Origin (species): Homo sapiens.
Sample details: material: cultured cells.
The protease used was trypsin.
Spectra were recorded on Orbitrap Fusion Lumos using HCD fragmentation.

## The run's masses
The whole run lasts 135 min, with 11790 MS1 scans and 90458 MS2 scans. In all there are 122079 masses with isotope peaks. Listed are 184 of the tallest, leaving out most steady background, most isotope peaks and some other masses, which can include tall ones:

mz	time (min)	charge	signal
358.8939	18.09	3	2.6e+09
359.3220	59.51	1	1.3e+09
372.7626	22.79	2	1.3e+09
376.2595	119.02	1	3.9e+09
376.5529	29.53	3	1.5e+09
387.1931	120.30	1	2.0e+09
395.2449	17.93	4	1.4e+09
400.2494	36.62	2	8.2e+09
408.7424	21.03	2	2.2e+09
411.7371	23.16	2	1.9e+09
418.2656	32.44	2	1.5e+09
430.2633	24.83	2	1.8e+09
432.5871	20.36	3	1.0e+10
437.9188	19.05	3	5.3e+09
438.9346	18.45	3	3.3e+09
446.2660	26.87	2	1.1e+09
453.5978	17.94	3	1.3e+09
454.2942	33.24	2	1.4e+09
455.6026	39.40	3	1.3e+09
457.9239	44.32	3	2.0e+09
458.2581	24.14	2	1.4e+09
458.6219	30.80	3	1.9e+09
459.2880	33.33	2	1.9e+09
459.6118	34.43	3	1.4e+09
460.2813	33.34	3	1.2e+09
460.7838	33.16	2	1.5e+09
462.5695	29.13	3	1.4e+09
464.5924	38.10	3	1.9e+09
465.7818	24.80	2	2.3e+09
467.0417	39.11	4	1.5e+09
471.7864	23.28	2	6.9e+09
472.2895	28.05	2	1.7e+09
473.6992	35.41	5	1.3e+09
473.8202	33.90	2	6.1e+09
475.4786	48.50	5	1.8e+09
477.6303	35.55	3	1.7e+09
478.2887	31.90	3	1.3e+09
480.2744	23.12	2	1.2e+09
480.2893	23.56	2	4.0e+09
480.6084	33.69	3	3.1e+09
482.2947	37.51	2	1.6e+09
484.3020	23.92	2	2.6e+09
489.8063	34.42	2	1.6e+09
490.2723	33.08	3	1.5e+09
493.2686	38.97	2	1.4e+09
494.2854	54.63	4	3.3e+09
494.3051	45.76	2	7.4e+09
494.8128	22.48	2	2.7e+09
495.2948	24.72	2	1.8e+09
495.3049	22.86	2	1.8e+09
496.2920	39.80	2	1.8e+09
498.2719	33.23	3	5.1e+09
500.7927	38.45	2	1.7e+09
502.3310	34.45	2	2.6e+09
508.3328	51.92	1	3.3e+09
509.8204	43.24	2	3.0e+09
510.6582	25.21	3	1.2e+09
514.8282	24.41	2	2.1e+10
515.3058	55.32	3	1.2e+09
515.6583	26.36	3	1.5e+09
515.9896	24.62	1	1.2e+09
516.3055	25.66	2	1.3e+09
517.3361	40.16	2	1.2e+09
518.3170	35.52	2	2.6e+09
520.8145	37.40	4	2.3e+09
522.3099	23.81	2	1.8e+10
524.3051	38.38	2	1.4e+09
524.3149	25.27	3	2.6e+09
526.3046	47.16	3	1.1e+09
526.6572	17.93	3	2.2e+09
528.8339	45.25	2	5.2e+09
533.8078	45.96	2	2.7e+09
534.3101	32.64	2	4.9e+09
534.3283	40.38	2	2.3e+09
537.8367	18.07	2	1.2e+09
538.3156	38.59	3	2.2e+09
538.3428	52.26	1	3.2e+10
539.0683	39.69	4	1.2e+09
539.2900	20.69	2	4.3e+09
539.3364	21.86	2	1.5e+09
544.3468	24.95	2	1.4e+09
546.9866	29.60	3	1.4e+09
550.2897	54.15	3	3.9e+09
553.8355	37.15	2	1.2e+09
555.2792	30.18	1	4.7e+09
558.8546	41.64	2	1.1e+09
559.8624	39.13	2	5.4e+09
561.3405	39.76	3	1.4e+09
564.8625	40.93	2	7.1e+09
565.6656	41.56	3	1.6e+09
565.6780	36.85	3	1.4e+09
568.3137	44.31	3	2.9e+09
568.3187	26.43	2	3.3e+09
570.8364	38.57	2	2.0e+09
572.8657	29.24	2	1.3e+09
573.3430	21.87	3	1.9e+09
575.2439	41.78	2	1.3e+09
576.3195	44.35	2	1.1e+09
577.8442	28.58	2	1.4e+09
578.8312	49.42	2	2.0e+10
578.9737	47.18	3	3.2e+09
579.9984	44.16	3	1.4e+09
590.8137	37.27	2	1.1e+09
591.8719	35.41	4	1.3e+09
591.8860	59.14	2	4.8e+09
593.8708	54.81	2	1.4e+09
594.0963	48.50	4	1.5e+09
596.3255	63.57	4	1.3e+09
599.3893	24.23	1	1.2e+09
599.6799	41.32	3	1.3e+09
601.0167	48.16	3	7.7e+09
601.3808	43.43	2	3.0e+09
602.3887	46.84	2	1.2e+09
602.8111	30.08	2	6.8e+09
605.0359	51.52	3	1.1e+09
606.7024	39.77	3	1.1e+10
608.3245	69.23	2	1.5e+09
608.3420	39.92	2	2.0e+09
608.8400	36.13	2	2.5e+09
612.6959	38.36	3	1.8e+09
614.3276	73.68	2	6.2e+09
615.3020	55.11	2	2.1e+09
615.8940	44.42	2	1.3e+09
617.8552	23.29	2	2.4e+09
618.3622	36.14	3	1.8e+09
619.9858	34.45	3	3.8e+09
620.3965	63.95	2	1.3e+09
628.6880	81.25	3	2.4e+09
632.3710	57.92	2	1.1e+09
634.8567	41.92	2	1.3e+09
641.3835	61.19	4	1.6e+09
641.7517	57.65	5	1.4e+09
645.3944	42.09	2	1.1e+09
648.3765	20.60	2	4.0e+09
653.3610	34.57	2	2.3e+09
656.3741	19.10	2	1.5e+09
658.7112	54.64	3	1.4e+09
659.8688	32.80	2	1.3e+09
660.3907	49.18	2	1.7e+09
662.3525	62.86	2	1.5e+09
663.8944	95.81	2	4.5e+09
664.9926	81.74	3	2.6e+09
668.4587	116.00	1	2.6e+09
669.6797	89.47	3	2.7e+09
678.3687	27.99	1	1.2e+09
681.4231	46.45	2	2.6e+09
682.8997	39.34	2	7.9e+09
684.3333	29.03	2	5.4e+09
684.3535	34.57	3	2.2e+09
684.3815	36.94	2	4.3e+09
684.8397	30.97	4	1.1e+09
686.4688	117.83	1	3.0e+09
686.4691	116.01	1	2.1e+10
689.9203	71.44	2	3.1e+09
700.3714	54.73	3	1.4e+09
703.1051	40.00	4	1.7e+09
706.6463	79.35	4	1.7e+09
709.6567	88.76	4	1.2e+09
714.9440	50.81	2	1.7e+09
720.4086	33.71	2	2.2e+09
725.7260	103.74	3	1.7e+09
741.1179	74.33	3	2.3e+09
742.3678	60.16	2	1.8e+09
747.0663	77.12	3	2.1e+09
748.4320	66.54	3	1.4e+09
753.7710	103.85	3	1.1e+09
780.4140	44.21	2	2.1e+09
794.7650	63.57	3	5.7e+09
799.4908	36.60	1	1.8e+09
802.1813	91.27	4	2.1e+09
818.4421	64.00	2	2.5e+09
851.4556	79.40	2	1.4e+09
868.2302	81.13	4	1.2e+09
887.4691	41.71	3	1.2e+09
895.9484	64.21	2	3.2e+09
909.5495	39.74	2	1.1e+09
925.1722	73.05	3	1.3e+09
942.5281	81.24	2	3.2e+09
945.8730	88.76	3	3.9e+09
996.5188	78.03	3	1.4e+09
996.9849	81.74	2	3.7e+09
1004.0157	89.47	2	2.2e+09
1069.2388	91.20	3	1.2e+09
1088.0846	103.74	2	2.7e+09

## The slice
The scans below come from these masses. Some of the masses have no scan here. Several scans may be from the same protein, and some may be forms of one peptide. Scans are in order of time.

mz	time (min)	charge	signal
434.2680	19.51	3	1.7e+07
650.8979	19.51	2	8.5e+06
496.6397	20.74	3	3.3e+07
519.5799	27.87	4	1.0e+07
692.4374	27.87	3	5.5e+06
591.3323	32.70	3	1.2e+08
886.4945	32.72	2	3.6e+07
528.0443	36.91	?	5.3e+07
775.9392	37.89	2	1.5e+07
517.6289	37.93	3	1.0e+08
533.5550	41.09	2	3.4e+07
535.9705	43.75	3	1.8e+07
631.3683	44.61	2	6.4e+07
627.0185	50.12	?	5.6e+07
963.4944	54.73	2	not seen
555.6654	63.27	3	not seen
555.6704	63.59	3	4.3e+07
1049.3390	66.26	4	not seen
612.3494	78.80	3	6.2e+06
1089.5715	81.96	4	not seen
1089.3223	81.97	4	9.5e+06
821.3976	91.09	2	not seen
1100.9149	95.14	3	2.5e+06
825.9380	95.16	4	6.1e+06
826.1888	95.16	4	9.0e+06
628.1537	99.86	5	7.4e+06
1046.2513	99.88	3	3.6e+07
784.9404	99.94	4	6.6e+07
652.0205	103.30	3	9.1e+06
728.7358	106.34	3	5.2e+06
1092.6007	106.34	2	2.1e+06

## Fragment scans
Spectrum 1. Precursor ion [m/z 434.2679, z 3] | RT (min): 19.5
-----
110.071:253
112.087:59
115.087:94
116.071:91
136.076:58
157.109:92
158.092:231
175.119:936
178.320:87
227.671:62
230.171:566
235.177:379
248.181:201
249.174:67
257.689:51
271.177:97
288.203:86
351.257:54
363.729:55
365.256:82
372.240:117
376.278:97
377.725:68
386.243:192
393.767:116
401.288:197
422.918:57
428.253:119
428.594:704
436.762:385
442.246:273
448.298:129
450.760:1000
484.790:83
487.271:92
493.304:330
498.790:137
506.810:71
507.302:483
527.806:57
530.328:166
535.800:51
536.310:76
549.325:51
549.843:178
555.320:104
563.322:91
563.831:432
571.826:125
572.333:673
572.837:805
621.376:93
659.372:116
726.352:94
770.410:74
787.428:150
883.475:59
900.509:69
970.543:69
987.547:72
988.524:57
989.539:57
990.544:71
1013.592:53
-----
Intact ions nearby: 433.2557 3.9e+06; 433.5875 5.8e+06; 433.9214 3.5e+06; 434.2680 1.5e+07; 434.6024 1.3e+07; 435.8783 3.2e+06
What it could be:
#1 RK[TMT6plex]QEELLR (prob. 0.99)
From: GRB10-interacting GYF protein 2 (GIGYF2, Q6Y7W6)
Assignments:
450.76 b(5)++
175.12 y(1)+
428.59 precursor-NH3+++
230.17 tag ion
507.30 b(6)++
442.25 b(5)-NH3++
158.09 y(1)-NH3+
401.29 y(3)+
386.24 b(4)++
530.33 y(4)+
787.43 y(6)+
498.79 b(6)-NH3++
659.37 y(5)+
271.18 y(2)-NH3+
157.11 y(1)-H2O+
288.20 y(2)+
770.41 y(6)-NH3+
900.51 b(5)+
377.73 b(4)-NH3++
249.17 b(2)-NH3++
883.48 b(5)-NH3+
112.09 imm(R-NH3)
1013.59 b(6)+
257.69 b(2)++

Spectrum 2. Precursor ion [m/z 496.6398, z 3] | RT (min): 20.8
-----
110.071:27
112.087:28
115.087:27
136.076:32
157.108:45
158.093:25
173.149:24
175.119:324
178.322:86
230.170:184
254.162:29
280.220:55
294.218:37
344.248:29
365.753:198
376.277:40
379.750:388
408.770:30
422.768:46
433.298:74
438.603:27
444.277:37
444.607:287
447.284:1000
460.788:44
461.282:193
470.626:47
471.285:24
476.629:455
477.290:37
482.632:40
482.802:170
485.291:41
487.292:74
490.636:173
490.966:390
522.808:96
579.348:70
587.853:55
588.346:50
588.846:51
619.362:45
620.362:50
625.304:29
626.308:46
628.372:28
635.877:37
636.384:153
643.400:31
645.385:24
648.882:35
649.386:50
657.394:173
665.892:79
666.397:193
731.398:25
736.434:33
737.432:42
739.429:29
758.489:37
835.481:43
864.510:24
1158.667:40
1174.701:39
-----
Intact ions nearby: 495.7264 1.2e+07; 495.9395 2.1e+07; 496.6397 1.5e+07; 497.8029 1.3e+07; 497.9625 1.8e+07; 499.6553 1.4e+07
What it could be:
#1 [TMT6plex]-K[TMT6plex]QEEALRR (prob. 0.99)
From: GRB10-interacting GYF protein 2 (GIGYF2, Q6Y7W6)
Assignments:
490.97 precursor-NH3+++
175.12 y(1)+
230.17 tag ion
490.64 precursor-H2O+++
657.39 b(7)++
522.81 b(5)++
487.29 b(4)++
579.35 b(6)++
649.39 b(7)-NH3++ 13C
422.77 b(3)++
157.11 y(1)-H2O+
294.22 b(1)++
648.88 b(7)-NH3++
112.09 imm(R-NH3)
158.09 y(1)-NH3+

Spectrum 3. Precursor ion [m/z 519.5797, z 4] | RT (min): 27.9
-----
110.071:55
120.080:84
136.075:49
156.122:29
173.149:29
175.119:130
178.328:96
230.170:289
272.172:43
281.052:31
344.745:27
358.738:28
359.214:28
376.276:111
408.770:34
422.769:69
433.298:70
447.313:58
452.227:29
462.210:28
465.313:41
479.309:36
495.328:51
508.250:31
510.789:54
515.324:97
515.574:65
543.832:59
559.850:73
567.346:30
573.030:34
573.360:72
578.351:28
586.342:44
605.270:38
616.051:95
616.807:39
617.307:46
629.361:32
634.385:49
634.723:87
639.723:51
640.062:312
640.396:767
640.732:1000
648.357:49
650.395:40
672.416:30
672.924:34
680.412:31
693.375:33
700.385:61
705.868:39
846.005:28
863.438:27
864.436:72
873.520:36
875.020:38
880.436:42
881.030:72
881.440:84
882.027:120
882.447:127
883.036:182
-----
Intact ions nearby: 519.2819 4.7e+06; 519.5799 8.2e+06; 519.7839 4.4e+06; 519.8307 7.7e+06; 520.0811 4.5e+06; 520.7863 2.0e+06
What it could be:
#1 [TMT6plex]-EK[TMT6plex]QIEQQK[TMT6plex]K[TMT6plex] (prob. 0.90)
From: V-type proton ATPase subunit E 1 (ATP6V1E1, P36543) (or a close relative)
Assignments:
230.17 tag ion
376.28 y(1)+
515.32 precursor-NH3++++
559.85 y(5)++
422.77 b(3)++
515.57 precursor-NH3++++ 13C
543.83 b(5)++
495.33 y(4)++
479.31 b(4)++
573.03 y(8)+++
680.41 y(7)++
567.35 b(8)+++
359.21 b(1)+
358.74 b(2)++

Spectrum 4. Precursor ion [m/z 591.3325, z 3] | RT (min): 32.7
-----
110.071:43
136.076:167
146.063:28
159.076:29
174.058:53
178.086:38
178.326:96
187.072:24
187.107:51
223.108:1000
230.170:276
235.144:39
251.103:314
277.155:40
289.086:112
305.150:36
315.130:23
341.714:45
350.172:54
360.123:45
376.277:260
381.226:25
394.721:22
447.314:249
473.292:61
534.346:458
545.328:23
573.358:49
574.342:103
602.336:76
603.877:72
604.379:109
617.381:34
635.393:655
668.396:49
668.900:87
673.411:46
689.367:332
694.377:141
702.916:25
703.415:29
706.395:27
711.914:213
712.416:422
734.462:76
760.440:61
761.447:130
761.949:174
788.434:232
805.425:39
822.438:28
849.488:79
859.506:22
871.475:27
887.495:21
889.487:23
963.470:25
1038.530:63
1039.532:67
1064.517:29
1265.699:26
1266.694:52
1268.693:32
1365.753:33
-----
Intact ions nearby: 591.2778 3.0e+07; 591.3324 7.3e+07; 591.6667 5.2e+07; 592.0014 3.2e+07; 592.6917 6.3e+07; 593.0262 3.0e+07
What it could be:
#1 SYVSEK[TMT6plex]DVTSAK[TMT6plex] (prob. 0.99)
From: Leucine-rich PPR motif-containing protein, mitochondrial (LRPPRC, P42704)
Assignments:
223.11 a(2)+
635.39 y(4)+
534.35 y(3)+
689.37 internal-SEK[TMT6plex]D
251.10 b(2)+
230.17 tag ion
376.28 y(1)+
447.31 y(2)+
711.91 y(9)++
761.95 y(10)++ 13C
136.08 imm(Y)
761.45 y(10)++
574.34 internal-SEK[TMT6plex]
849.49 y(6)+
734.46 y(5)+
602.34 internal-EK[TMT6plex]D
603.88 y(7)++
1039.53 b(7)+ 13C
1038.53 b(7)+
473.29 internal-K[TMT6plex]D
350.17 b(3)+
187.11 internal-VS
668.40 y(8)++
673.41 internal-VSEK[TMT6plex]
617.38 y(4)-H2O+
159.08 internal-SA
703.42 y(9)-H2O++ 13C
702.92 y(9)-H2O++

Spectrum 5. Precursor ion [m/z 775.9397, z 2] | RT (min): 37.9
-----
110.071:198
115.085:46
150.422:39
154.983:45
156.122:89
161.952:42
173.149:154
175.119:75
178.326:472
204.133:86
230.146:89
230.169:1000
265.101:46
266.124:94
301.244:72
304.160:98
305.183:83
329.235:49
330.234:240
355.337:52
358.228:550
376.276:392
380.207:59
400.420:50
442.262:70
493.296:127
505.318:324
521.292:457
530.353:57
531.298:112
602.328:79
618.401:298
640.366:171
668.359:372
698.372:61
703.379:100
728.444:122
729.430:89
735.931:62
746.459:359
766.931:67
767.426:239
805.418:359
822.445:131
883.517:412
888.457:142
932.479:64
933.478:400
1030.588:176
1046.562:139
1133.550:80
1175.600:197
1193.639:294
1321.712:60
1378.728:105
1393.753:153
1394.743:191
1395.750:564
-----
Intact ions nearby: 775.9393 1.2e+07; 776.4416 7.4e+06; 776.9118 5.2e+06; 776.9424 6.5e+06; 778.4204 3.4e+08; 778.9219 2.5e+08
What it could be:
#1 [TMT6plex]-QYFHQLEK[TMT6plex] (prob. 0.99)
From: Leucine-rich PPR motif-containing protein, mitochondrial (LRPPRC, P42704)
Assignments:
230.17 tag ion
358.23 b(1)+
521.29 b(2)+
883.52 y(5)+
933.48 b(5)+
376.28 y(1)+
668.36 b(3)+
805.42 b(4)+
746.46 y(4)+
505.32 y(2)+
618.40 y(3)+
330.23 a(1)+
767.43 precursor-NH3++
110.07 imm(H)
1175.60 b(7)+
1030.59 y(6)+
640.37 a(3)+
1046.56 b(6)+
493.30 a(2)+
728.44 y(4)-H2O+
266.12 internal-HQ
729.43 y(4)-NH3+
442.26 y(5)++
766.93 precursor-H2O++

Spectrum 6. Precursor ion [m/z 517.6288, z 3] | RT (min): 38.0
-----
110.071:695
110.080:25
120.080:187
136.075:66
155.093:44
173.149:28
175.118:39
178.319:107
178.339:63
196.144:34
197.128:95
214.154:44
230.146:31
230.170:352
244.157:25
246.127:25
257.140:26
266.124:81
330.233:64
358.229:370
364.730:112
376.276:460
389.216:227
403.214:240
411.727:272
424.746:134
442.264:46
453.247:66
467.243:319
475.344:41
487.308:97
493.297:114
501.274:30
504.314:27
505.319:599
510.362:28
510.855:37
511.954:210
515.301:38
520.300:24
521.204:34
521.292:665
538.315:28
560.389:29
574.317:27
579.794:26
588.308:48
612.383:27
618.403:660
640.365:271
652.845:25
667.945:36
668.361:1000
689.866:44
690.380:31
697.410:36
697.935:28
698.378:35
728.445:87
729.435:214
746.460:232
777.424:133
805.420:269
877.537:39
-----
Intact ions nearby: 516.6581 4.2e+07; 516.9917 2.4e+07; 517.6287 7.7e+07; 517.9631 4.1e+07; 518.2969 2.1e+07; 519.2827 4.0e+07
The same neutral mass as scan 5, in a different charge state and at about the same time. The peaks in common include scan 5's b(2)+, b(3)+, b(4)+, y(1)+, y(2)+, y(3)+, y(4)+ and y(5)++.
What it could be:
#1 [TMT6plex]-QYFHQLEK[TMT6plex] (prob. 0.99)
From: Leucine-rich PPR motif-containing protein, mitochondrial (LRPPRC, P42704)
Assignments:
668.36 b(3)+
110.07 imm(H)
521.29 b(2)+
618.40 y(3)+
505.32 y(2)+
376.28 y(1)+
358.23 b(1)+
230.17 tag ion
467.24 b(5)++
640.37 a(3)+
805.42 b(4)+
403.21 b(4)++
746.46 y(4)+
729.44 y(4)-NH3+
511.95 precursor-NH3+++
120.08 imm(F)
777.42 a(4)+
493.30 a(2)+
364.73 y(4)-H2O++
487.31 y(2)-H2O+
728.45 y(4)-H2O+
266.12 internal-HQ
136.08 imm(Y)
330.23 a(1)+
588.31 b(7)++
442.26 y(5)++
579.79 b(7)-NH3++
244.16 y(2)-H2O++

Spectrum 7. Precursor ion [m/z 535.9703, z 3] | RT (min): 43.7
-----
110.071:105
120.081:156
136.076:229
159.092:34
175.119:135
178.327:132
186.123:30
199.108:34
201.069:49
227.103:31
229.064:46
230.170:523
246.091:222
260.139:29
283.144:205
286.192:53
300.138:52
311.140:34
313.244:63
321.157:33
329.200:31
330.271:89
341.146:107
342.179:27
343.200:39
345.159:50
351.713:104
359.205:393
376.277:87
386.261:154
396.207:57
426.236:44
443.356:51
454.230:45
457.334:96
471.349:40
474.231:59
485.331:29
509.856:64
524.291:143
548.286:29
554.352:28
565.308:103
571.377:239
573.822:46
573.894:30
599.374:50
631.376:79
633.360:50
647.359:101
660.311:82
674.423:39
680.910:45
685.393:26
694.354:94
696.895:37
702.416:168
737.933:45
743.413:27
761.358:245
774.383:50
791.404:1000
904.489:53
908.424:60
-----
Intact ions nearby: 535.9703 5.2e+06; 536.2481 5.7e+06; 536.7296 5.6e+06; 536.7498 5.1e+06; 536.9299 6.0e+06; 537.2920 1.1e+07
What it could be:
#1 MNVK[TMT6plex]IPENIYR (prob. 0.99)
From: Leucine-rich PPR motif-containing protein, mitochondrial (LRPPRC, P42704)
Assignments:
791.40 y(6)+
230.17 tag ion
571.38 internal-NVK[TMT6plex]
136.08 imm(Y)
246.09 b(2)+
702.42 b(4)+
175.12 y(1)+
341.15 internal-PEN
351.71 b(4)++
565.31 y(4)+
694.35 y(5)+
631.38 y(8)++
396.21 y(6)++
904.49 y(7)+
774.38 y(6)-NH3+
345.16 b(3)+
229.06 b(2)-NH3+
454.23 internal-IPEN
680.91 y(9)++
737.93 y(10)++
343.20 b(4)-NH3++
674.42 a(4)+
321.16 y(2)-NH3+
548.29 y(4)-NH3+
685.39 b(4)-NH3+

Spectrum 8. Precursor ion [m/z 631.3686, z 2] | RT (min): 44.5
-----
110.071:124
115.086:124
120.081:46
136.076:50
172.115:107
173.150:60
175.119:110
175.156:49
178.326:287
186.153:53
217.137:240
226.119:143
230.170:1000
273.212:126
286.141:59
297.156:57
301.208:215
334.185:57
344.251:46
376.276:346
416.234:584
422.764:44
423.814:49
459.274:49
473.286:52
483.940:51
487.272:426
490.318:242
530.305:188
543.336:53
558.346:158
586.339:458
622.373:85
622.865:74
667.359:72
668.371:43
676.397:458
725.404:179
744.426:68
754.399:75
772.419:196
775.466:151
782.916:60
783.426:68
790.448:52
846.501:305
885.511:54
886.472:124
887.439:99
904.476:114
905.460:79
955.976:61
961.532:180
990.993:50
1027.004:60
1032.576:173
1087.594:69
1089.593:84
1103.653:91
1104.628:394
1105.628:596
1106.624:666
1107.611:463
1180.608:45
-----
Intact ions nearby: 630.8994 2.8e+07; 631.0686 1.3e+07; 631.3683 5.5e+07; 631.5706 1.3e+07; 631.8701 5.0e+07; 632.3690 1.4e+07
What it could be:
#1 [TMT6plex]-ADAVWNK[TMT6plex] (prob. 0.99)
From: Leucine-rich PPR motif-containing protein, mitochondrial (LRPPRC, P42704)
Assignments:
230.17 tag ion
416.23 b(2)+
586.34 b(4)+
676.40 y(3)+
487.27 b(3)+
376.28 y(1)+
846.50 y(5)+
490.32 y(2)+
301.21 b(1)+
772.42 b(5)+
961.53 y(6)+
558.35 a(4)+
775.47 y(4)+
273.21 a(1)+
744.43 a(5)+
286.14 internal-DAV
459.27 a(3)+

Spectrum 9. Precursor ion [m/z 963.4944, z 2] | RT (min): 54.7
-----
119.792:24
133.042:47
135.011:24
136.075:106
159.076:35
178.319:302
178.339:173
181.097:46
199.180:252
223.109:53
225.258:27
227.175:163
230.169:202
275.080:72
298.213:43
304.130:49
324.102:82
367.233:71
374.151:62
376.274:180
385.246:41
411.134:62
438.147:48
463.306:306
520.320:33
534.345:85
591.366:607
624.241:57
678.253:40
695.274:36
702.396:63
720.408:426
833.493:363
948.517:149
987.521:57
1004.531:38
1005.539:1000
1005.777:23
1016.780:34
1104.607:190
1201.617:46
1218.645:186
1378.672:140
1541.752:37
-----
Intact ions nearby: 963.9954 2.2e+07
What it could be:
#1 LIASYC[Carbamidomethyl]NVGDIEGASK[TMT6plex] (prob. 0.99)
From: Leucine-rich PPR motif-containing protein, mitochondrial (LRPPRC, P42704)
Assignments:
1005.54 y(8)+
591.37 y(4)+
720.41 y(5)+
833.49 y(6)+
463.31 y(2)+
199.18 a(2)+
230.17 tag ion
1104.61 y(9)+
1218.65 y(10)+
376.27 y(1)+
227.18 b(2)+
948.52 y(7)+
1378.67 y(11)+
136.08 imm(Y)
534.35 y(3)+
324.10 internal-YC[Carbamidomethyl]
275.08 internal-C[Carbamidomethyl]N
367.23 b(4)-H2O+
702.40 y(5)-H2O+
411.13 internal-SYC[Carbamidomethyl]
374.15 internal-C[Carbamidomethyl]NV
987.52 y(8)-H2O+
438.15 internal-YC[Carbamidomethyl]N
133.04 imm(C(cam))
1201.62 y(10)-NH3+
298.21 b(3)+
385.25 b(4)+
1541.75 y(12)+
159.08 internal-AS

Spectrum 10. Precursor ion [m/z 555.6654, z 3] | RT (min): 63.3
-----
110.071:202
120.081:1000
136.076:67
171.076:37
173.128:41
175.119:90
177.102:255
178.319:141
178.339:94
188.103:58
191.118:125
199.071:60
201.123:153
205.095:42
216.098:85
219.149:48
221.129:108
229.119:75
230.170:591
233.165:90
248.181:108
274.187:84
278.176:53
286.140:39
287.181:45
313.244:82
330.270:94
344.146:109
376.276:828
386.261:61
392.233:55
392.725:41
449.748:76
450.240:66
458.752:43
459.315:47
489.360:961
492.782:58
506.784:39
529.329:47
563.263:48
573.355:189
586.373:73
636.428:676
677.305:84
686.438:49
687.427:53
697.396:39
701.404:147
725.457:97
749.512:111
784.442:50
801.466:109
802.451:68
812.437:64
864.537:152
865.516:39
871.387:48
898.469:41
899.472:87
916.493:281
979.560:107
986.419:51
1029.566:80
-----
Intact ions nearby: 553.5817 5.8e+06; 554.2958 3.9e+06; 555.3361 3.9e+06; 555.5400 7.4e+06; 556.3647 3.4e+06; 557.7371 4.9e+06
What it could be:
#1 NTK[TMT6plex]LDDLFLK[TMT6plex] (prob. 0.90)
From: Leucine-rich PPR motif-containing protein, mitochondrial (LRPPRC, P42704)
Assignments:
120.08 imm(F)
489.36 y(2)+
376.28 y(1)+
636.43 y(3)+
230.17 tag ion
916.49 b(6)+
573.36 b(3)+
201.12 internal-LD-CO
864.54 y(5)+
701.40 internal-K[TMT6plex]LDD
749.51 y(4)+
344.15 internal-LDD
801.47 b(5)+
979.56 y(6)+
725.46 y(8)++
899.47 b(6)-NH3+
216.10 b(2)+
449.75 b(6)-H2O++
229.12 internal-LD
586.37 internal-K[TMT6plex]LD
450.24 b(6)-NH3++
199.07 b(2)-NH3+
188.10 a(2)+
392.23 b(5)-H2O++
278.18 b(3)-H2O++
687.43 internal-TK[TMT6plex]LD
784.44 b(5)-NH3+
686.44 b(4)+
459.32 internal-TK[TMT6plex]
287.18 b(3)++
458.75 b(6)++
392.73 b(5)-NH3++
506.78 b(7)-NH3++

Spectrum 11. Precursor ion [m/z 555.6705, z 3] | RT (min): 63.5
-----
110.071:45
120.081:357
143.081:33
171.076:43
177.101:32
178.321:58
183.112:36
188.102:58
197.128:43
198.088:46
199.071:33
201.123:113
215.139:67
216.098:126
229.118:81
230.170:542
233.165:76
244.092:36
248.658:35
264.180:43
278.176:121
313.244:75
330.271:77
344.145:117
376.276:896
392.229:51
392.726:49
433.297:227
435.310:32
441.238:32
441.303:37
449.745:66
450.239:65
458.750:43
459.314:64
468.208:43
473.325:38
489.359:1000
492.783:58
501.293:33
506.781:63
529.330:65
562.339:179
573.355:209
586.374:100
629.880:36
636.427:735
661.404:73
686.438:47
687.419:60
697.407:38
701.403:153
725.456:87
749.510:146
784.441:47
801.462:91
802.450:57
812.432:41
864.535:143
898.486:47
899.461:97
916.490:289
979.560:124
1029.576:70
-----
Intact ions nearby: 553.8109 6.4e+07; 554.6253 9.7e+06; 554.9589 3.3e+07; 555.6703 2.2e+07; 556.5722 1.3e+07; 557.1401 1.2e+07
Same precursor as scan 10 and at about the same time. Shared peaks include scan 10's b(6)++, y(1)+, y(2)+, y(3)+, y(4)+, y(5)+, y(6)+ and y(8)++.
What it could be:
#1 NTK[TMT6plex]LDDLFLK[TMT6plex] (prob. 0.99)
From: Leucine-rich PPR motif-containing protein, mitochondrial (LRPPRC, P42704)
Assignments:
489.36 y(2)+
376.28 y(1)+
636.43 y(3)+
230.17 tag ion
120.08 imm(F)
916.49 b(6)+
573.36 b(3)+
701.40 internal-K[TMT6plex]LDD
749.51 y(4)+
864.54 y(5)+
216.10 b(2)+
979.56 y(6)+
278.18 b(3)-H2O++
344.15 internal-LDD
201.12 internal-LD-CO
586.37 internal-K[TMT6plex]LD
899.46 b(6)-NH3+
801.46 b(5)+
725.46 y(8)++
229.12 internal-LD
1029.58 b(7)+
449.75 b(6)-H2O++
450.24 b(6)-NH3++
459.31 internal-TK[TMT6plex]
506.78 b(7)-NH3++
687.42 internal-TK[TMT6plex]LD
188.10 a(2)+
392.23 b(5)-H2O++
392.73 b(5)-NH3++
898.49 b(6)-H2O+
686.44 b(4)+
784.44 b(5)-NH3+
198.09 b(2)-H2O+
458.75 b(6)++
441.30 internal-TK[TMT6plex]-H2O
199.07 b(2)-NH3+

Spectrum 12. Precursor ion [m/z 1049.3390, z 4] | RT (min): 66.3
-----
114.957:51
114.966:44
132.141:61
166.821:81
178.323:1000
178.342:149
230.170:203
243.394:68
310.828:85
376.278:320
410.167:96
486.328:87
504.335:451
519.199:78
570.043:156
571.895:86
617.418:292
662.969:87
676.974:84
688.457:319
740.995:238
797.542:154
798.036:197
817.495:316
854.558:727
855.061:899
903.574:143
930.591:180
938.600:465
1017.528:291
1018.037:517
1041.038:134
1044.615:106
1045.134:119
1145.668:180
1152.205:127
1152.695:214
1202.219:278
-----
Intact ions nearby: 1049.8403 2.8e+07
What it could be:
#1 [TMT6plex]-K[TMT6plex]K[TMT6plex]PTPIQLN[Deamidated]PAPDGSAVNGTSSAETNLEALQK[TMT6plex] (prob. 0.35)
#2 [TMT6plex]-K[TMT6plex]K[TMT6plex]PTPIQLNPAPDGSAVN[Deamidated]GTSSAETNLEALQK[TMT6plex] (prob. 0.35)
From: Dual specificity mitogen-activated protein kinase kinase 1 (MAP2K1, Q02750), if the peptide is right
Assignments under the best match:
855.06 b(9)++
504.34 y(2)+
376.28 y(1)+
688.46 y(4)+
817.50 y(5)+
617.42 y(3)+
1202.22 b(17)++
741.00 b(7)++
1152.70 b(16)++
230.17 tag ion
1145.67 y(8)+
930.59 y(6)+
797.54 b(8)++
903.57 b(10)++
1045.13 b(13)++
1044.62 y(7)+
571.90 b(4)++
676.97 b(6)++

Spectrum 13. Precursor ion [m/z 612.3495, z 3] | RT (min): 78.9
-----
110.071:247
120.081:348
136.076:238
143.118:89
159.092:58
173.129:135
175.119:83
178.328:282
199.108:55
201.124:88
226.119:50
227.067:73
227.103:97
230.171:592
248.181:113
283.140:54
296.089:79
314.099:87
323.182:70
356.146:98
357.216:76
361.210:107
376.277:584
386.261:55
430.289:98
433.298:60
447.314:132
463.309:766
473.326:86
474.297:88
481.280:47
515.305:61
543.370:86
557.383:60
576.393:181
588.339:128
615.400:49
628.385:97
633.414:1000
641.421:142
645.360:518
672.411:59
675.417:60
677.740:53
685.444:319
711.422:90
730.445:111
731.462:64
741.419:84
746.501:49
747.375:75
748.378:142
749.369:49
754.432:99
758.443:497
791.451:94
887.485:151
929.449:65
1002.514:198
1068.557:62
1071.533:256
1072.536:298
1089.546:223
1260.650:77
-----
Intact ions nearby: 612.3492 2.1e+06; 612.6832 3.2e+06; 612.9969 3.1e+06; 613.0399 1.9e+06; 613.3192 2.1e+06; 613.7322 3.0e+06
What it could be:
#1 [TMT6plex]-MLNGLEDSIGLSK[TMT6plex] (prob. 0.99)
From: Leucine-rich PPR motif-containing protein, mitochondrial (LRPPRC, P42704)
Assignments:
633.41 y(4)+
463.31 y(2)+
230.17 tag ion
376.28 y(1)+
645.36 b(4)+
758.44 b(5)+
1072.54 b(8)-H2O+ 13C
1071.53 b(8)-H2O+
1089.55 b(8)+
1002.51 b(7)+
576.39 y(3)+
887.49 b(6)+
173.13 internal-SI-CO
588.34 b(3)+
730.45 a(5)+
361.21 b(1)+
201.12 internal-SI
474.30 b(2)+
741.42 b(5)-NH3+
746.50 y(5)+
615.40 y(4)-H2O+

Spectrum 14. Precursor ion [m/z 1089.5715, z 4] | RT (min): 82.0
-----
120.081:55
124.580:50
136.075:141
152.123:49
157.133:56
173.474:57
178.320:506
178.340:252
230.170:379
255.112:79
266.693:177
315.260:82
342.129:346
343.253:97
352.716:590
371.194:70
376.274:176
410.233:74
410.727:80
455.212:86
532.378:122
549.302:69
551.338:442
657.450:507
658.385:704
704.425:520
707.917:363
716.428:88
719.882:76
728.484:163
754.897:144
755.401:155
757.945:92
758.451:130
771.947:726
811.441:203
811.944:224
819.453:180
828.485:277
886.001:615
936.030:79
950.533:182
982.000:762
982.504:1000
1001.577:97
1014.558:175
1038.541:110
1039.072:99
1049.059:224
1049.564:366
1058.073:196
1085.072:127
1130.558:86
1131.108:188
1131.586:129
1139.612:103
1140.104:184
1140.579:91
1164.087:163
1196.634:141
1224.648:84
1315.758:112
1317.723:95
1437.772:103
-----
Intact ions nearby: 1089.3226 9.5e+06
What it could be:
#1 [TMT6plex]-IATK[TMT6plex]NDVDVQIDQESYLPEDIAGGVEIYN[Deamidated]GDRK[TMT6plex] isolated at M+2 (prob. 0.90)
From: V-type proton ATPase subunit E 1 (ATP6V1E1, P36543)
Assignments:
982.50 y(6)+
982.00 y(16)++
771.95 b(10)++
658.39 b(8)++
886.00 b(12)++
352.72 y(4)++
704.43 y(4)+
551.34 b(6)++
230.17 tag ion
1049.56 b(15)-NH3++
707.92 b(9)++
342.13 internal-PED
828.49 b(11)++
1049.06 b(15)-H2O++
811.94 y(13)++ 13C
811.44 y(13)++
1058.07 b(15)++
1140.10 b(16)++ 13C
819.45 y(5)+
266.69 y(2)++
376.27 y(1)+
1014.56 b(14)++
755.40 y(12)++ 13C
754.90 y(12)++
136.08 imm(Y)
532.38 y(2)+
1315.76 b(8)+
1038.54 y(17)++
1139.61 b(16)++
1437.77 y(11)+
343.25 b(1)+
455.21 internal-LPED
1224.65 y(8)+
315.26 a(1)+
410.23 y(5)++

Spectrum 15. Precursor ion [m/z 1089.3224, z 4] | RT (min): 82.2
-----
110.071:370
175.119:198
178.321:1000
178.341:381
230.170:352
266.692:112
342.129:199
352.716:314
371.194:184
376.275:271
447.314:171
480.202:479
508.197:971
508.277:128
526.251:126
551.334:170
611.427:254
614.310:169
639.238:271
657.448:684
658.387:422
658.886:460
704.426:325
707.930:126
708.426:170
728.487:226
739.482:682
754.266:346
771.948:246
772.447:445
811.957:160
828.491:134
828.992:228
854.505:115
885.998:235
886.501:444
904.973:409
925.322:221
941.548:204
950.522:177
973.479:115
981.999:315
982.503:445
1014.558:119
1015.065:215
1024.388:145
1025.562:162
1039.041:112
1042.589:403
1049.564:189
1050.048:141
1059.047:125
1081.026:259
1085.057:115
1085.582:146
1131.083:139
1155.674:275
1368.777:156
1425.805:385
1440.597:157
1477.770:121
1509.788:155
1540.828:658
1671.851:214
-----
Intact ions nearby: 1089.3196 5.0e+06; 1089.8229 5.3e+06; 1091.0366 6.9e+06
What it could be:
#1 [TMT6plex]-IATK[TMT6plex]NDVDVQIDQESYLPEDIAGGVEIYN[Deamidated]GDRK[TMT6plex] isolated at M+1 (prob. 0.90)
From: V-type proton ATPase subunit E 1 (ATP6V1E1, P36543)
Assignments:
658.89 b(8)++ 13C
982.50 y(6)+
772.45 b(10)++ 13C
886.50 b(12)++ 13C
658.39 b(8)++
230.17 tag ion
704.43 y(4)+
982.00 y(16)++
352.72 y(4)++
376.28 y(1)+
771.95 b(10)++
886.00 b(12)++
828.99 b(11)++ 13C
1015.07 b(14)++ 13C
342.13 internal-PED
1049.56 b(15)-NH3++
551.33 b(6)++
1131.08 b(16)-NH3++
828.49 b(11)++
526.25 internal-PEDIA
1014.56 b(14)++
973.48 y(16)-NH3++
266.69 y(2)++

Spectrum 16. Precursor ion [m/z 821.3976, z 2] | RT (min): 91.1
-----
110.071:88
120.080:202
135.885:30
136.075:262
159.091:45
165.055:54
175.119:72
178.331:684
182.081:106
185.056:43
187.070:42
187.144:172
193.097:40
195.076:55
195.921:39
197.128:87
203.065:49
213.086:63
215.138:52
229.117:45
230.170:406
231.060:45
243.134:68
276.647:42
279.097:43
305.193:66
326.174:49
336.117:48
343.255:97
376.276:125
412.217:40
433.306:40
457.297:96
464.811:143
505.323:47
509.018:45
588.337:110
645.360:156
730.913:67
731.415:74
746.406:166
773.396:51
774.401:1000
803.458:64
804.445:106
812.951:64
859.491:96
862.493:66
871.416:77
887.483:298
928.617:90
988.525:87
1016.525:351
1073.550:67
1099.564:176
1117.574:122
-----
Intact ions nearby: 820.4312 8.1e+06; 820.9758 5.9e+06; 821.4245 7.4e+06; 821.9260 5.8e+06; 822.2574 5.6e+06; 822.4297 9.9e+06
What it could be:
#1 [TMT6plex]-LNMGEIETLDDY (prob. 0.99)
From: GRB10-interacting GYF protein 2 (GIGYF2, Q6Y7W6)
Assignments:
774.40 b(5)+
230.17 tag ion
1016.53 b(7)+
887.48 b(6)+
136.08 imm(Y)
1099.56 b(8)-H2O+
187.14 internal-TL-CO
746.41 a(5)+
645.36 b(4)+
1117.57 b(8)+
588.34 b(3)+
182.08 y(1)+
343.26 b(1)+
457.30 b(2)+
859.49 a(6)+
197.13 internal-TL-H2O
243.13 internal-EI
215.14 internal-TL
203.07 internal-DD-CO
229.12 internal-LD
231.06 internal-DD
279.10 y(2)-H2O+
187.07 internal-GE

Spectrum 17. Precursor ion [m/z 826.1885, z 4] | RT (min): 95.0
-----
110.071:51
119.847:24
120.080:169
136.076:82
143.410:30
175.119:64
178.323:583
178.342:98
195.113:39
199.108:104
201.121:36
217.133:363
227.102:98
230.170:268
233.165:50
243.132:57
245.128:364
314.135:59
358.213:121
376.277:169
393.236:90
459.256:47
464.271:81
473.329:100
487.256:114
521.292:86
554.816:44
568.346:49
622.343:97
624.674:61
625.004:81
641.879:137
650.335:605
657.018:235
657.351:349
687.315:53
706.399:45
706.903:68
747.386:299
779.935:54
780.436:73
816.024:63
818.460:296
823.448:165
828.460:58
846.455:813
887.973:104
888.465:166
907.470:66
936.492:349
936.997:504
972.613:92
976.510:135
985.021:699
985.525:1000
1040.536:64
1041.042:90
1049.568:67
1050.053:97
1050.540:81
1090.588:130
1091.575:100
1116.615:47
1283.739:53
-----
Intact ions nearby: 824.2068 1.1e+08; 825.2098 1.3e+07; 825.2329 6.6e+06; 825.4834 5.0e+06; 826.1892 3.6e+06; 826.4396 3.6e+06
What it could be:
#1 [TMT6plex]-YAGEPVPFIEPPESFEFYAQQLRK[TMT6plex] isolated at M+1 (prob. 0.99)
From: Leucine-rich PPR motif-containing protein, mitochondrial (LRPPRC, P42704)
Assignments:
985.53 y(14)++ 13C
846.46 b(6)+
985.02 y(14)++
650.34 b(4)+
937.00 y(13)++ 13C
245.13 internal-PF
217.13 internal-PF-CO
657.35 y(14)+++ 13C
936.49 y(13)++
747.39 b(5)+
818.46 a(6)+
230.17 tag ion
657.02 y(14)+++
376.28 y(1)+
120.08 imm(F)
823.45 y(11)++
641.88 y(8)++
976.51 y(14)-NH3++
1090.59 b(8)+
358.21 internal-PFI
487.26 internal-PFIE
887.97 y(12)++
199.11 internal-EP-CO
227.10 internal-EP
622.34 a(4)+
972.61 y(6)+
393.24 b(1)+
1041.04 y(15)-NH3++
521.29 b(3)+
136.08 imm(Y)
625.00 y(13)+++ 13C
464.27 b(2)+
780.44 y(10)++ 13C
706.90 y(9)++ 13C
1040.54 y(15)-H2O++
624.67 y(13)+++
314.14 internal-PES
243.13 internal-IE
779.94 y(10)++
568.35 y(7)++
706.40 y(9)++
195.11 internal-PP

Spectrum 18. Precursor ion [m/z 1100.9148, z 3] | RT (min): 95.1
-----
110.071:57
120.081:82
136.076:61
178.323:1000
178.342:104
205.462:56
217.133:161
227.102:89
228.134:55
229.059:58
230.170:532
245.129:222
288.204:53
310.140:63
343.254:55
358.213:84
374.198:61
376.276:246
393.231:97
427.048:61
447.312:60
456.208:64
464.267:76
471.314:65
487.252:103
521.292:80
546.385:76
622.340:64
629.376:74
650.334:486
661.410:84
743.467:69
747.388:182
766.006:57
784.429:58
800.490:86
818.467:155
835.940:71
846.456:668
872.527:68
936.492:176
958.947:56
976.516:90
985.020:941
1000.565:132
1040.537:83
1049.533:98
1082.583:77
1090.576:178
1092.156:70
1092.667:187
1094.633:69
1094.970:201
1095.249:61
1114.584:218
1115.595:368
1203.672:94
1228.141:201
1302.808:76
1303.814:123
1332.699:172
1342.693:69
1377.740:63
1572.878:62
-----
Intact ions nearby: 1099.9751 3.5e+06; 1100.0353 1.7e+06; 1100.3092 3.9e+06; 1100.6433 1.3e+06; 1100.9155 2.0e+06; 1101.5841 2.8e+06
What it could be:
#1 [TMT6plex]-YAGEPVPFIEPPESFEFYAQQLRK[TMT6plex] (prob. 0.90)
From: Leucine-rich PPR motif-containing protein, mitochondrial (LRPPRC, P42704)
Assignments:
985.02 y(14)++
846.46 b(6)+
230.17 tag ion
650.33 b(4)+
376.28 y(1)+
245.13 internal-PF
1228.14 y(18)++
747.39 b(5)+
1090.58 b(8)+
936.49 y(13)++
1332.70 b(10)+
217.13 internal-PF-CO
487.25 internal-PFIE
1049.53 y(15)++
393.23 b(1)+
1203.67 b(9)+
976.52 y(14)-NH3++
227.10 internal-EP
358.21 internal-PFI
1040.54 y(15)-H2O++
120.08 imm(F)
521.29 b(3)+
464.27 b(2)+
622.34 a(4)+
136.08 imm(Y)
1095.25 precursor-NH3+++

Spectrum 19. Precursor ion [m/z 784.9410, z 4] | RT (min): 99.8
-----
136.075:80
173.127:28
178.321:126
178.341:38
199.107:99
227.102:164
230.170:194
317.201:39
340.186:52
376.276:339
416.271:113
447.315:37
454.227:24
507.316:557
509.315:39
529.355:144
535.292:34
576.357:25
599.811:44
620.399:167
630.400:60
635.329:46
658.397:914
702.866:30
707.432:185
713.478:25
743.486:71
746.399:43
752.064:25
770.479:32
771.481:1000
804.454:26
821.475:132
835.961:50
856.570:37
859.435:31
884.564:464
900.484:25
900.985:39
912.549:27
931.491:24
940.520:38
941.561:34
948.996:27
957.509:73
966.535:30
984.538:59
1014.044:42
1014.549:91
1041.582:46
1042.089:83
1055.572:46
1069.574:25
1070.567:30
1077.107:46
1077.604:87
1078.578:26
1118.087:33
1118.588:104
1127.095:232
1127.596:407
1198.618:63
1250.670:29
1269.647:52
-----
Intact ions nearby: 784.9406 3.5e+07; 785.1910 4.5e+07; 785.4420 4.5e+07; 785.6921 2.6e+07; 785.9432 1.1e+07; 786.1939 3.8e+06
What it could be:
#1 [TMT6plex]-SVLELIPELNEK[TMT6plex]EEAYNSLMK[TMT6plex] (prob. 0.99)
From: Leucine-rich PPR motif-containing protein, mitochondrial (LRPPRC, P42704)
Assignments:
771.48 b(5)+
658.40 b(4)+
507.32 y(2)+
884.56 b(6)+
1127.60 y(15)++ 13C
376.28 y(1)+
1127.10 y(15)++
230.17 tag ion
707.43 y(4)+
620.40 y(3)+
227.10 internal-PE
529.36 b(3)+
821.48 y(5)+
416.27 b(2)+
1118.59 y(15)-NH3++
199.11 internal-PE-CO
1014.55 y(13)++ 13C
1077.60 b(15)++ 13C
1042.09 b(14)++ 13C
136.08 imm(Y)
957.51 y(12)++
743.49 a(5)+
630.40 a(4)+
984.54 y(6)+
340.19 internal-IPE
835.96 y(10)++
1077.11 b(15)++
1041.58 b(14)++
1055.57 y(7)+
1014.04 y(13)++
900.99 y(11)++ 13C
317.20 b(1)+
856.57 a(6)+
1118.09 y(15)-H2O++
966.54 y(6)-H2O+
1250.67 b(18)-NH3++
912.55 b(12)++
949.00 y(12)-NH3++
804.45 y(5)-NH3+
1078.58 y(14)++
900.48 y(11)++
454.23 internal-PELN

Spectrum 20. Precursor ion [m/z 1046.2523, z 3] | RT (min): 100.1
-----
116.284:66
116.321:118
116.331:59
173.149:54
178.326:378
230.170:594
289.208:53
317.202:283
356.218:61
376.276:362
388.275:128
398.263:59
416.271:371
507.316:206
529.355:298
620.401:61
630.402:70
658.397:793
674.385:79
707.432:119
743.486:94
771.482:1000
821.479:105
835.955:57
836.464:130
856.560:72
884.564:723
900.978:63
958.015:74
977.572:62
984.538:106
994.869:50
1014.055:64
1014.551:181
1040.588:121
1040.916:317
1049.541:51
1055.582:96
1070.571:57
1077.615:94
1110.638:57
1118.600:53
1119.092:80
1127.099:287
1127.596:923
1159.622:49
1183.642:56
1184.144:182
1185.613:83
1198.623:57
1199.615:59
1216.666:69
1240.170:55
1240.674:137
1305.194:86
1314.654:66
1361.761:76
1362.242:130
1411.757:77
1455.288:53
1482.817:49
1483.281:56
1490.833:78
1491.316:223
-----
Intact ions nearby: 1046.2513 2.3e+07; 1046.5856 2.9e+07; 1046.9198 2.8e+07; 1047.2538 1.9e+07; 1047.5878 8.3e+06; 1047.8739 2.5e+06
The same neutral mass as scan 19, at another charge and at about the same time. Shared peaks include scan 19's y(2)+, y(3)+, y(4)+, y(5)+, y(6)+, y(7)+, y(13)++ and y(15)++.
What it could be:
#1 [TMT6plex]-SVLELIPELNEK[TMT6plex]EEAYNSLMK[TMT6plex] (prob. 0.99)
From: Leucine-rich PPR motif-containing protein, mitochondrial (LRPPRC, P42704)
Assignments:
771.48 b(5)+
658.40 b(4)+
884.56 b(6)+
230.17 tag ion
416.27 b(2)+
376.28 y(1)+
529.36 b(3)+
1127.10 y(15)++
317.20 b(1)+
507.32 y(2)+
1240.67 y(17)++ 13C
388.28 a(2)+
707.43 y(4)+
984.54 y(6)+
821.48 y(5)+
1055.58 y(7)+
743.49 a(5)+
630.40 a(4)+
1014.06 y(13)++
620.40 y(3)+
356.22 internal-LEL
398.26 b(2)-H2O+
1183.64 y(16)++
1240.17 y(17)++
289.21 a(1)+

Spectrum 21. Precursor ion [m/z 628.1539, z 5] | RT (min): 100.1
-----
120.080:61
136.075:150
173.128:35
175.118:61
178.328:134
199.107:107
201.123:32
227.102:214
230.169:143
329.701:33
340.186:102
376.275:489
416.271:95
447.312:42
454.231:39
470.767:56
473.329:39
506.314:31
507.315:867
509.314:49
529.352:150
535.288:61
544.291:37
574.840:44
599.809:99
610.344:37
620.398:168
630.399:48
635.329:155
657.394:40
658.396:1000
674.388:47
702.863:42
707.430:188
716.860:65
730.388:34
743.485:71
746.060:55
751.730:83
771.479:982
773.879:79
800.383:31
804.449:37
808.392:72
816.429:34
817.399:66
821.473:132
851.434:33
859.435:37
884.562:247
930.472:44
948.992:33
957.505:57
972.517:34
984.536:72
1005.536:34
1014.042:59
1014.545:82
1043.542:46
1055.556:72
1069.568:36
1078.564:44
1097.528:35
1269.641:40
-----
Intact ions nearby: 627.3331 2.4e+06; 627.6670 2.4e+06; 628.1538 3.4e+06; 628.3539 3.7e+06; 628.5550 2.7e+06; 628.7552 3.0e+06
Same neutral mass as scan 19, at another charge and at about the same time. Shared peaks include that scan's y(2)+, y(3)+, y(4)+, y(5)+, y(6)+, y(12)++, y(13)++ and y(14)++.
What it could be:
#1 [TMT6plex]-SVLELIPELNEK[TMT6plex]EEAYNSLMK[TMT6plex] (prob. 0.99)
From: Leucine-rich PPR motif-containing protein, mitochondrial (LRPPRC, P42704)
Assignments:
658.40 b(4)+
771.48 b(5)+
507.32 y(2)+
376.28 y(1)+
884.56 b(6)+
227.10 internal-PE
707.43 y(4)+
620.40 y(3)+
529.35 b(3)+
136.08 imm(Y)
230.17 tag ion
821.47 y(5)+
199.11 internal-PE-CO
340.19 internal-IPE
416.27 b(2)+
751.73 y(15)+++
1014.55 y(13)++ 13C
984.54 y(6)+
743.49 a(5)+
1014.04 y(13)++
957.51 y(12)++
630.40 a(4)+
1078.56 y(14)++
454.23 internal-PELN
804.45 y(5)-NH3+
1069.57 y(14)-H2O++
173.13 internal-SL-CO
1005.54 y(13)-NH3++
730.39 internal-NEK[TMT6plex]E
948.99 y(12)-NH3++
201.12 internal-SL

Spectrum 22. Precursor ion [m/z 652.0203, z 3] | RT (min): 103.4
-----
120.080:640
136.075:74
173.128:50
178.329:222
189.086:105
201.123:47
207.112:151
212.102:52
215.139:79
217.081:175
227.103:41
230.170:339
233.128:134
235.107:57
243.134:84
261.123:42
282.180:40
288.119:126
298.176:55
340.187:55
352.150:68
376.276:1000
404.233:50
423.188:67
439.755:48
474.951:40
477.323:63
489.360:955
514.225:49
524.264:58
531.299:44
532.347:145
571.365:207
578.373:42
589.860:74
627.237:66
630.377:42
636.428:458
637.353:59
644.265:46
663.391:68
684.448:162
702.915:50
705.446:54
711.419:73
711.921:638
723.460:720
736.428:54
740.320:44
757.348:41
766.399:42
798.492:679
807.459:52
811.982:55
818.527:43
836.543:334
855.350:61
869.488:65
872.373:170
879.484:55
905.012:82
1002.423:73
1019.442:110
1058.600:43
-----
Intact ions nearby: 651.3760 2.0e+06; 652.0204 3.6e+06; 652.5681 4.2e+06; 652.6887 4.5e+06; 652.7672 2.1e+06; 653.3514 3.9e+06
What it could be:
#1 SEAANGNLDFVLSFLK[TMT6plex] (prob. 0.99)
From: Leucine-rich PPR motif-containing protein, mitochondrial (LRPPRC, P42704)
Assignments:
376.28 y(1)+
489.36 y(2)+
723.46 y(4)+
120.08 imm(F)
636.43 y(3)+
230.17 tag ion
836.54 y(5)+
217.08 b(2)+
872.37 b(9)+
207.11 internal-SF-CO
288.12 b(3)+
1019.44 b(10)+
189.09 a(2)+
1002.42 b(10)-NH3+
627.24 b(7)-NH3+
869.49 y(14)++
855.35 b(9)-NH3+
235.11 internal-SF
705.45 y(4)-H2O+
173.13 internal-LS-CO
201.12 internal-LS
644.27 b(7)+
740.32 b(8)-NH3+
818.53 y(5)-H2O+
757.35 b(8)+

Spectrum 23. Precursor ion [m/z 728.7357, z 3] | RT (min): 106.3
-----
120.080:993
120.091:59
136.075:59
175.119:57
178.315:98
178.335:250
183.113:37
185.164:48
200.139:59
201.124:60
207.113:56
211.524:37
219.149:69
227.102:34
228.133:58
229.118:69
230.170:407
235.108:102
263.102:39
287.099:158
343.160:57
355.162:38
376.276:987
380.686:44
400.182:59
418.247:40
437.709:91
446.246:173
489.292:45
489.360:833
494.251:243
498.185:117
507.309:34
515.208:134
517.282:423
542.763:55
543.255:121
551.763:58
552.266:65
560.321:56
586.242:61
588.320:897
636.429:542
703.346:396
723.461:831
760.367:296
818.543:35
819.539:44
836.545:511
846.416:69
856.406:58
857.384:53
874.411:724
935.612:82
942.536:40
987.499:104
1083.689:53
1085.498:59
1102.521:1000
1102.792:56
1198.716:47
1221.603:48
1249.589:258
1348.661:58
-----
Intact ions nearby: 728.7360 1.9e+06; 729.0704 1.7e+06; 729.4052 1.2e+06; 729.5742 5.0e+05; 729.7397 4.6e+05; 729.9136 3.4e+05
Relative to scan 22, this peptide measures about 230.15 Da heavier. The peaks in common include scan 22's y(1)+, y(2)+, y(3)+, y(4)+ and y(5)+. Shifted by that mass: that scan's b(7)+ to 874.41, b(8)+ to 987.50, b(9)+ to 1102.52, b(10)+ to 1249.59.
What it could be:
#1 [TMT6plex]-SEAAN[Deamidated]GNLDFVLSFLK[TMT6plex] (prob. 0.99)
From: Leucine-rich PPR motif-containing protein, mitochondrial (LRPPRC, P42704)
Assignments:
1102.52 b(9)+
120.08 imm(F)
376.28 y(1)+
588.32 b(4)+
489.36 y(2)+
723.46 y(4)+
874.41 b(7)+
636.43 y(3)+
836.55 y(5)+
517.28 b(3)+
230.17 tag ion
703.35 b(5)+
760.37 b(6)+
1249.59 b(10)+
446.25 b(2)+
287.10 internal-N[Deamidated]GN
987.50 b(8)+
235.11 internal-SF
935.61 y(6)+
846.42 a(7)+
229.12 internal-LD
201.12 internal-LS
1085.50 b(9)-NH3+
200.14 internal-NL-CO
400.18 internal-N[Deamidated]GNL
1348.66 b(11)+
228.13 internal-NL
856.41 b(7)-H2O+
343.16 internal-NLD
207.11 internal-SF-CO
560.32 a(4)+
857.38 b(7)-NH3+
1221.60 a(10)+
489.29 a(3)+
418.25 a(2)+
263.10 internal-DF
183.11 internal-LS-H2O

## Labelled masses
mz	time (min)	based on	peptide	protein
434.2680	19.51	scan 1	RK[TMT6plex]QEELLR	GIGYF2
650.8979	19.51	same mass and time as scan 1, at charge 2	RK[TMT6plex]QEELLR	GIGYF2
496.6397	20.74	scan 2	[TMT6plex]-K[TMT6plex]QEEALRR	GIGYF2
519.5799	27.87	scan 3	[TMT6plex]-EK[TMT6plex]QIEQQK[TMT6plex]K[TMT6plex]	ATP6V1E1 (or a close relative)
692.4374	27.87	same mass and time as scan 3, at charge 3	[TMT6plex]-EK[TMT6plex]QIEQQK[TMT6plex]K[TMT6plex]	ATP6V1E1 (or a close relative)
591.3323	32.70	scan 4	SYVSEK[TMT6plex]DVTSAK[TMT6plex]	LRPPRC
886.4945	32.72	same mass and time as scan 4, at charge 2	SYVSEK[TMT6plex]DVTSAK[TMT6plex]	LRPPRC
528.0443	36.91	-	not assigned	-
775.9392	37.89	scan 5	[TMT6plex]-QYFHQLEK[TMT6plex]	LRPPRC
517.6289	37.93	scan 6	[TMT6plex]-QYFHQLEK[TMT6plex]	LRPPRC
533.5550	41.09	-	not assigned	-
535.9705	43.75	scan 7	MNVK[TMT6plex]IPENIYR	LRPPRC
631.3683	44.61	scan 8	[TMT6plex]-ADAVWNK[TMT6plex]	LRPPRC
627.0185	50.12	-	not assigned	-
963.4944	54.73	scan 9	LIASYC[Carbamidomethyl]NVGDIEGASK[TMT6plex]	LRPPRC
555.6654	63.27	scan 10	NTK[TMT6plex]LDDLFLK[TMT6plex]	LRPPRC
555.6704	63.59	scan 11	NTK[TMT6plex]LDDLFLK[TMT6plex]	LRPPRC
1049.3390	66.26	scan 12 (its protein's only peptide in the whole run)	[TMT6plex]-K[TMT6plex]K[TMT6plex]PTPIQLN[Deamidated]PAPDGSAVNGTSSAETNLEALQK[TMT6plex] (only a guess)	MAP2K1, if the peptide is right (rests on one peptide)
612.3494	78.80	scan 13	[TMT6plex]-MLNGLEDSIGLSK[TMT6plex]	LRPPRC
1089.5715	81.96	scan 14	[TMT6plex]-IATK[TMT6plex]NDVDVQIDQESYLPEDIAGGVEIYN[Deamidated]GDRK[TMT6plex] isolated at M+2	ATP6V1E1
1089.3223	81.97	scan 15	[TMT6plex]-IATK[TMT6plex]NDVDVQIDQESYLPEDIAGGVEIYN[Deamidated]GDRK[TMT6plex] isolated at M+1	ATP6V1E1
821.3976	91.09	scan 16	[TMT6plex]-LNMGEIETLDDY	GIGYF2
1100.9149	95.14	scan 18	[TMT6plex]-YAGEPVPFIEPPESFEFYAQQLRK[TMT6plex]	LRPPRC
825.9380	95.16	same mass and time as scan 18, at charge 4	[TMT6plex]-YAGEPVPFIEPPESFEFYAQQLRK[TMT6plex]	LRPPRC
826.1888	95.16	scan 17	[TMT6plex]-YAGEPVPFIEPPESFEFYAQQLRK[TMT6plex] isolated at M+1	LRPPRC
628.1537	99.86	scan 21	[TMT6plex]-SVLELIPELNEK[TMT6plex]EEAYNSLMK[TMT6plex]	LRPPRC
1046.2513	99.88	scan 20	[TMT6plex]-SVLELIPELNEK[TMT6plex]EEAYNSLMK[TMT6plex]	LRPPRC
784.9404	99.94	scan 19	[TMT6plex]-SVLELIPELNEK[TMT6plex]EEAYNSLMK[TMT6plex]	LRPPRC
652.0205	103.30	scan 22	SEAANGNLDFVLSFLK[TMT6plex]	LRPPRC
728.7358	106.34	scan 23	[TMT6plex]-SEAAN[Deamidated]GNLDFVLSFLK[TMT6plex]	LRPPRC
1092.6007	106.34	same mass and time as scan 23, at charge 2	[TMT6plex]-SEAAN[Deamidated]GNLDFVLSFLK[TMT6plex]	LRPPRC

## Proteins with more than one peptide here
- Scans 1, 2 and 16: 3 peptides of GRB10-interacting GYF protein 2 (GIGYF2, Q6Y7W6). These scans cover residues 789-796, 834-841 and 1288-1299 of its 1299 residues.
- Scans 3, 14 and 15: 2 peptides of V-type proton ATPase subunit E 1 (ATP6V1E1, P36543). These scans cover residues 61-69 and 157-189 of its 226 residues. 1 of the peptides could also come from a close relative.
- Scans 4, 5, 6, 7, 8, 9, 10, 11, 13, 17, 18, 19, 20, 21, 22 and 23: 10 peptides of Leucine-rich PPR motif-containing protein, mitochondrial (LRPPRC, P42704). These scans cover residues 203-218, 514-529, 606-624, 974-980, 1164-1176, 1306-1338, 1348-1357 and 1365-1388 of its 1394 residues.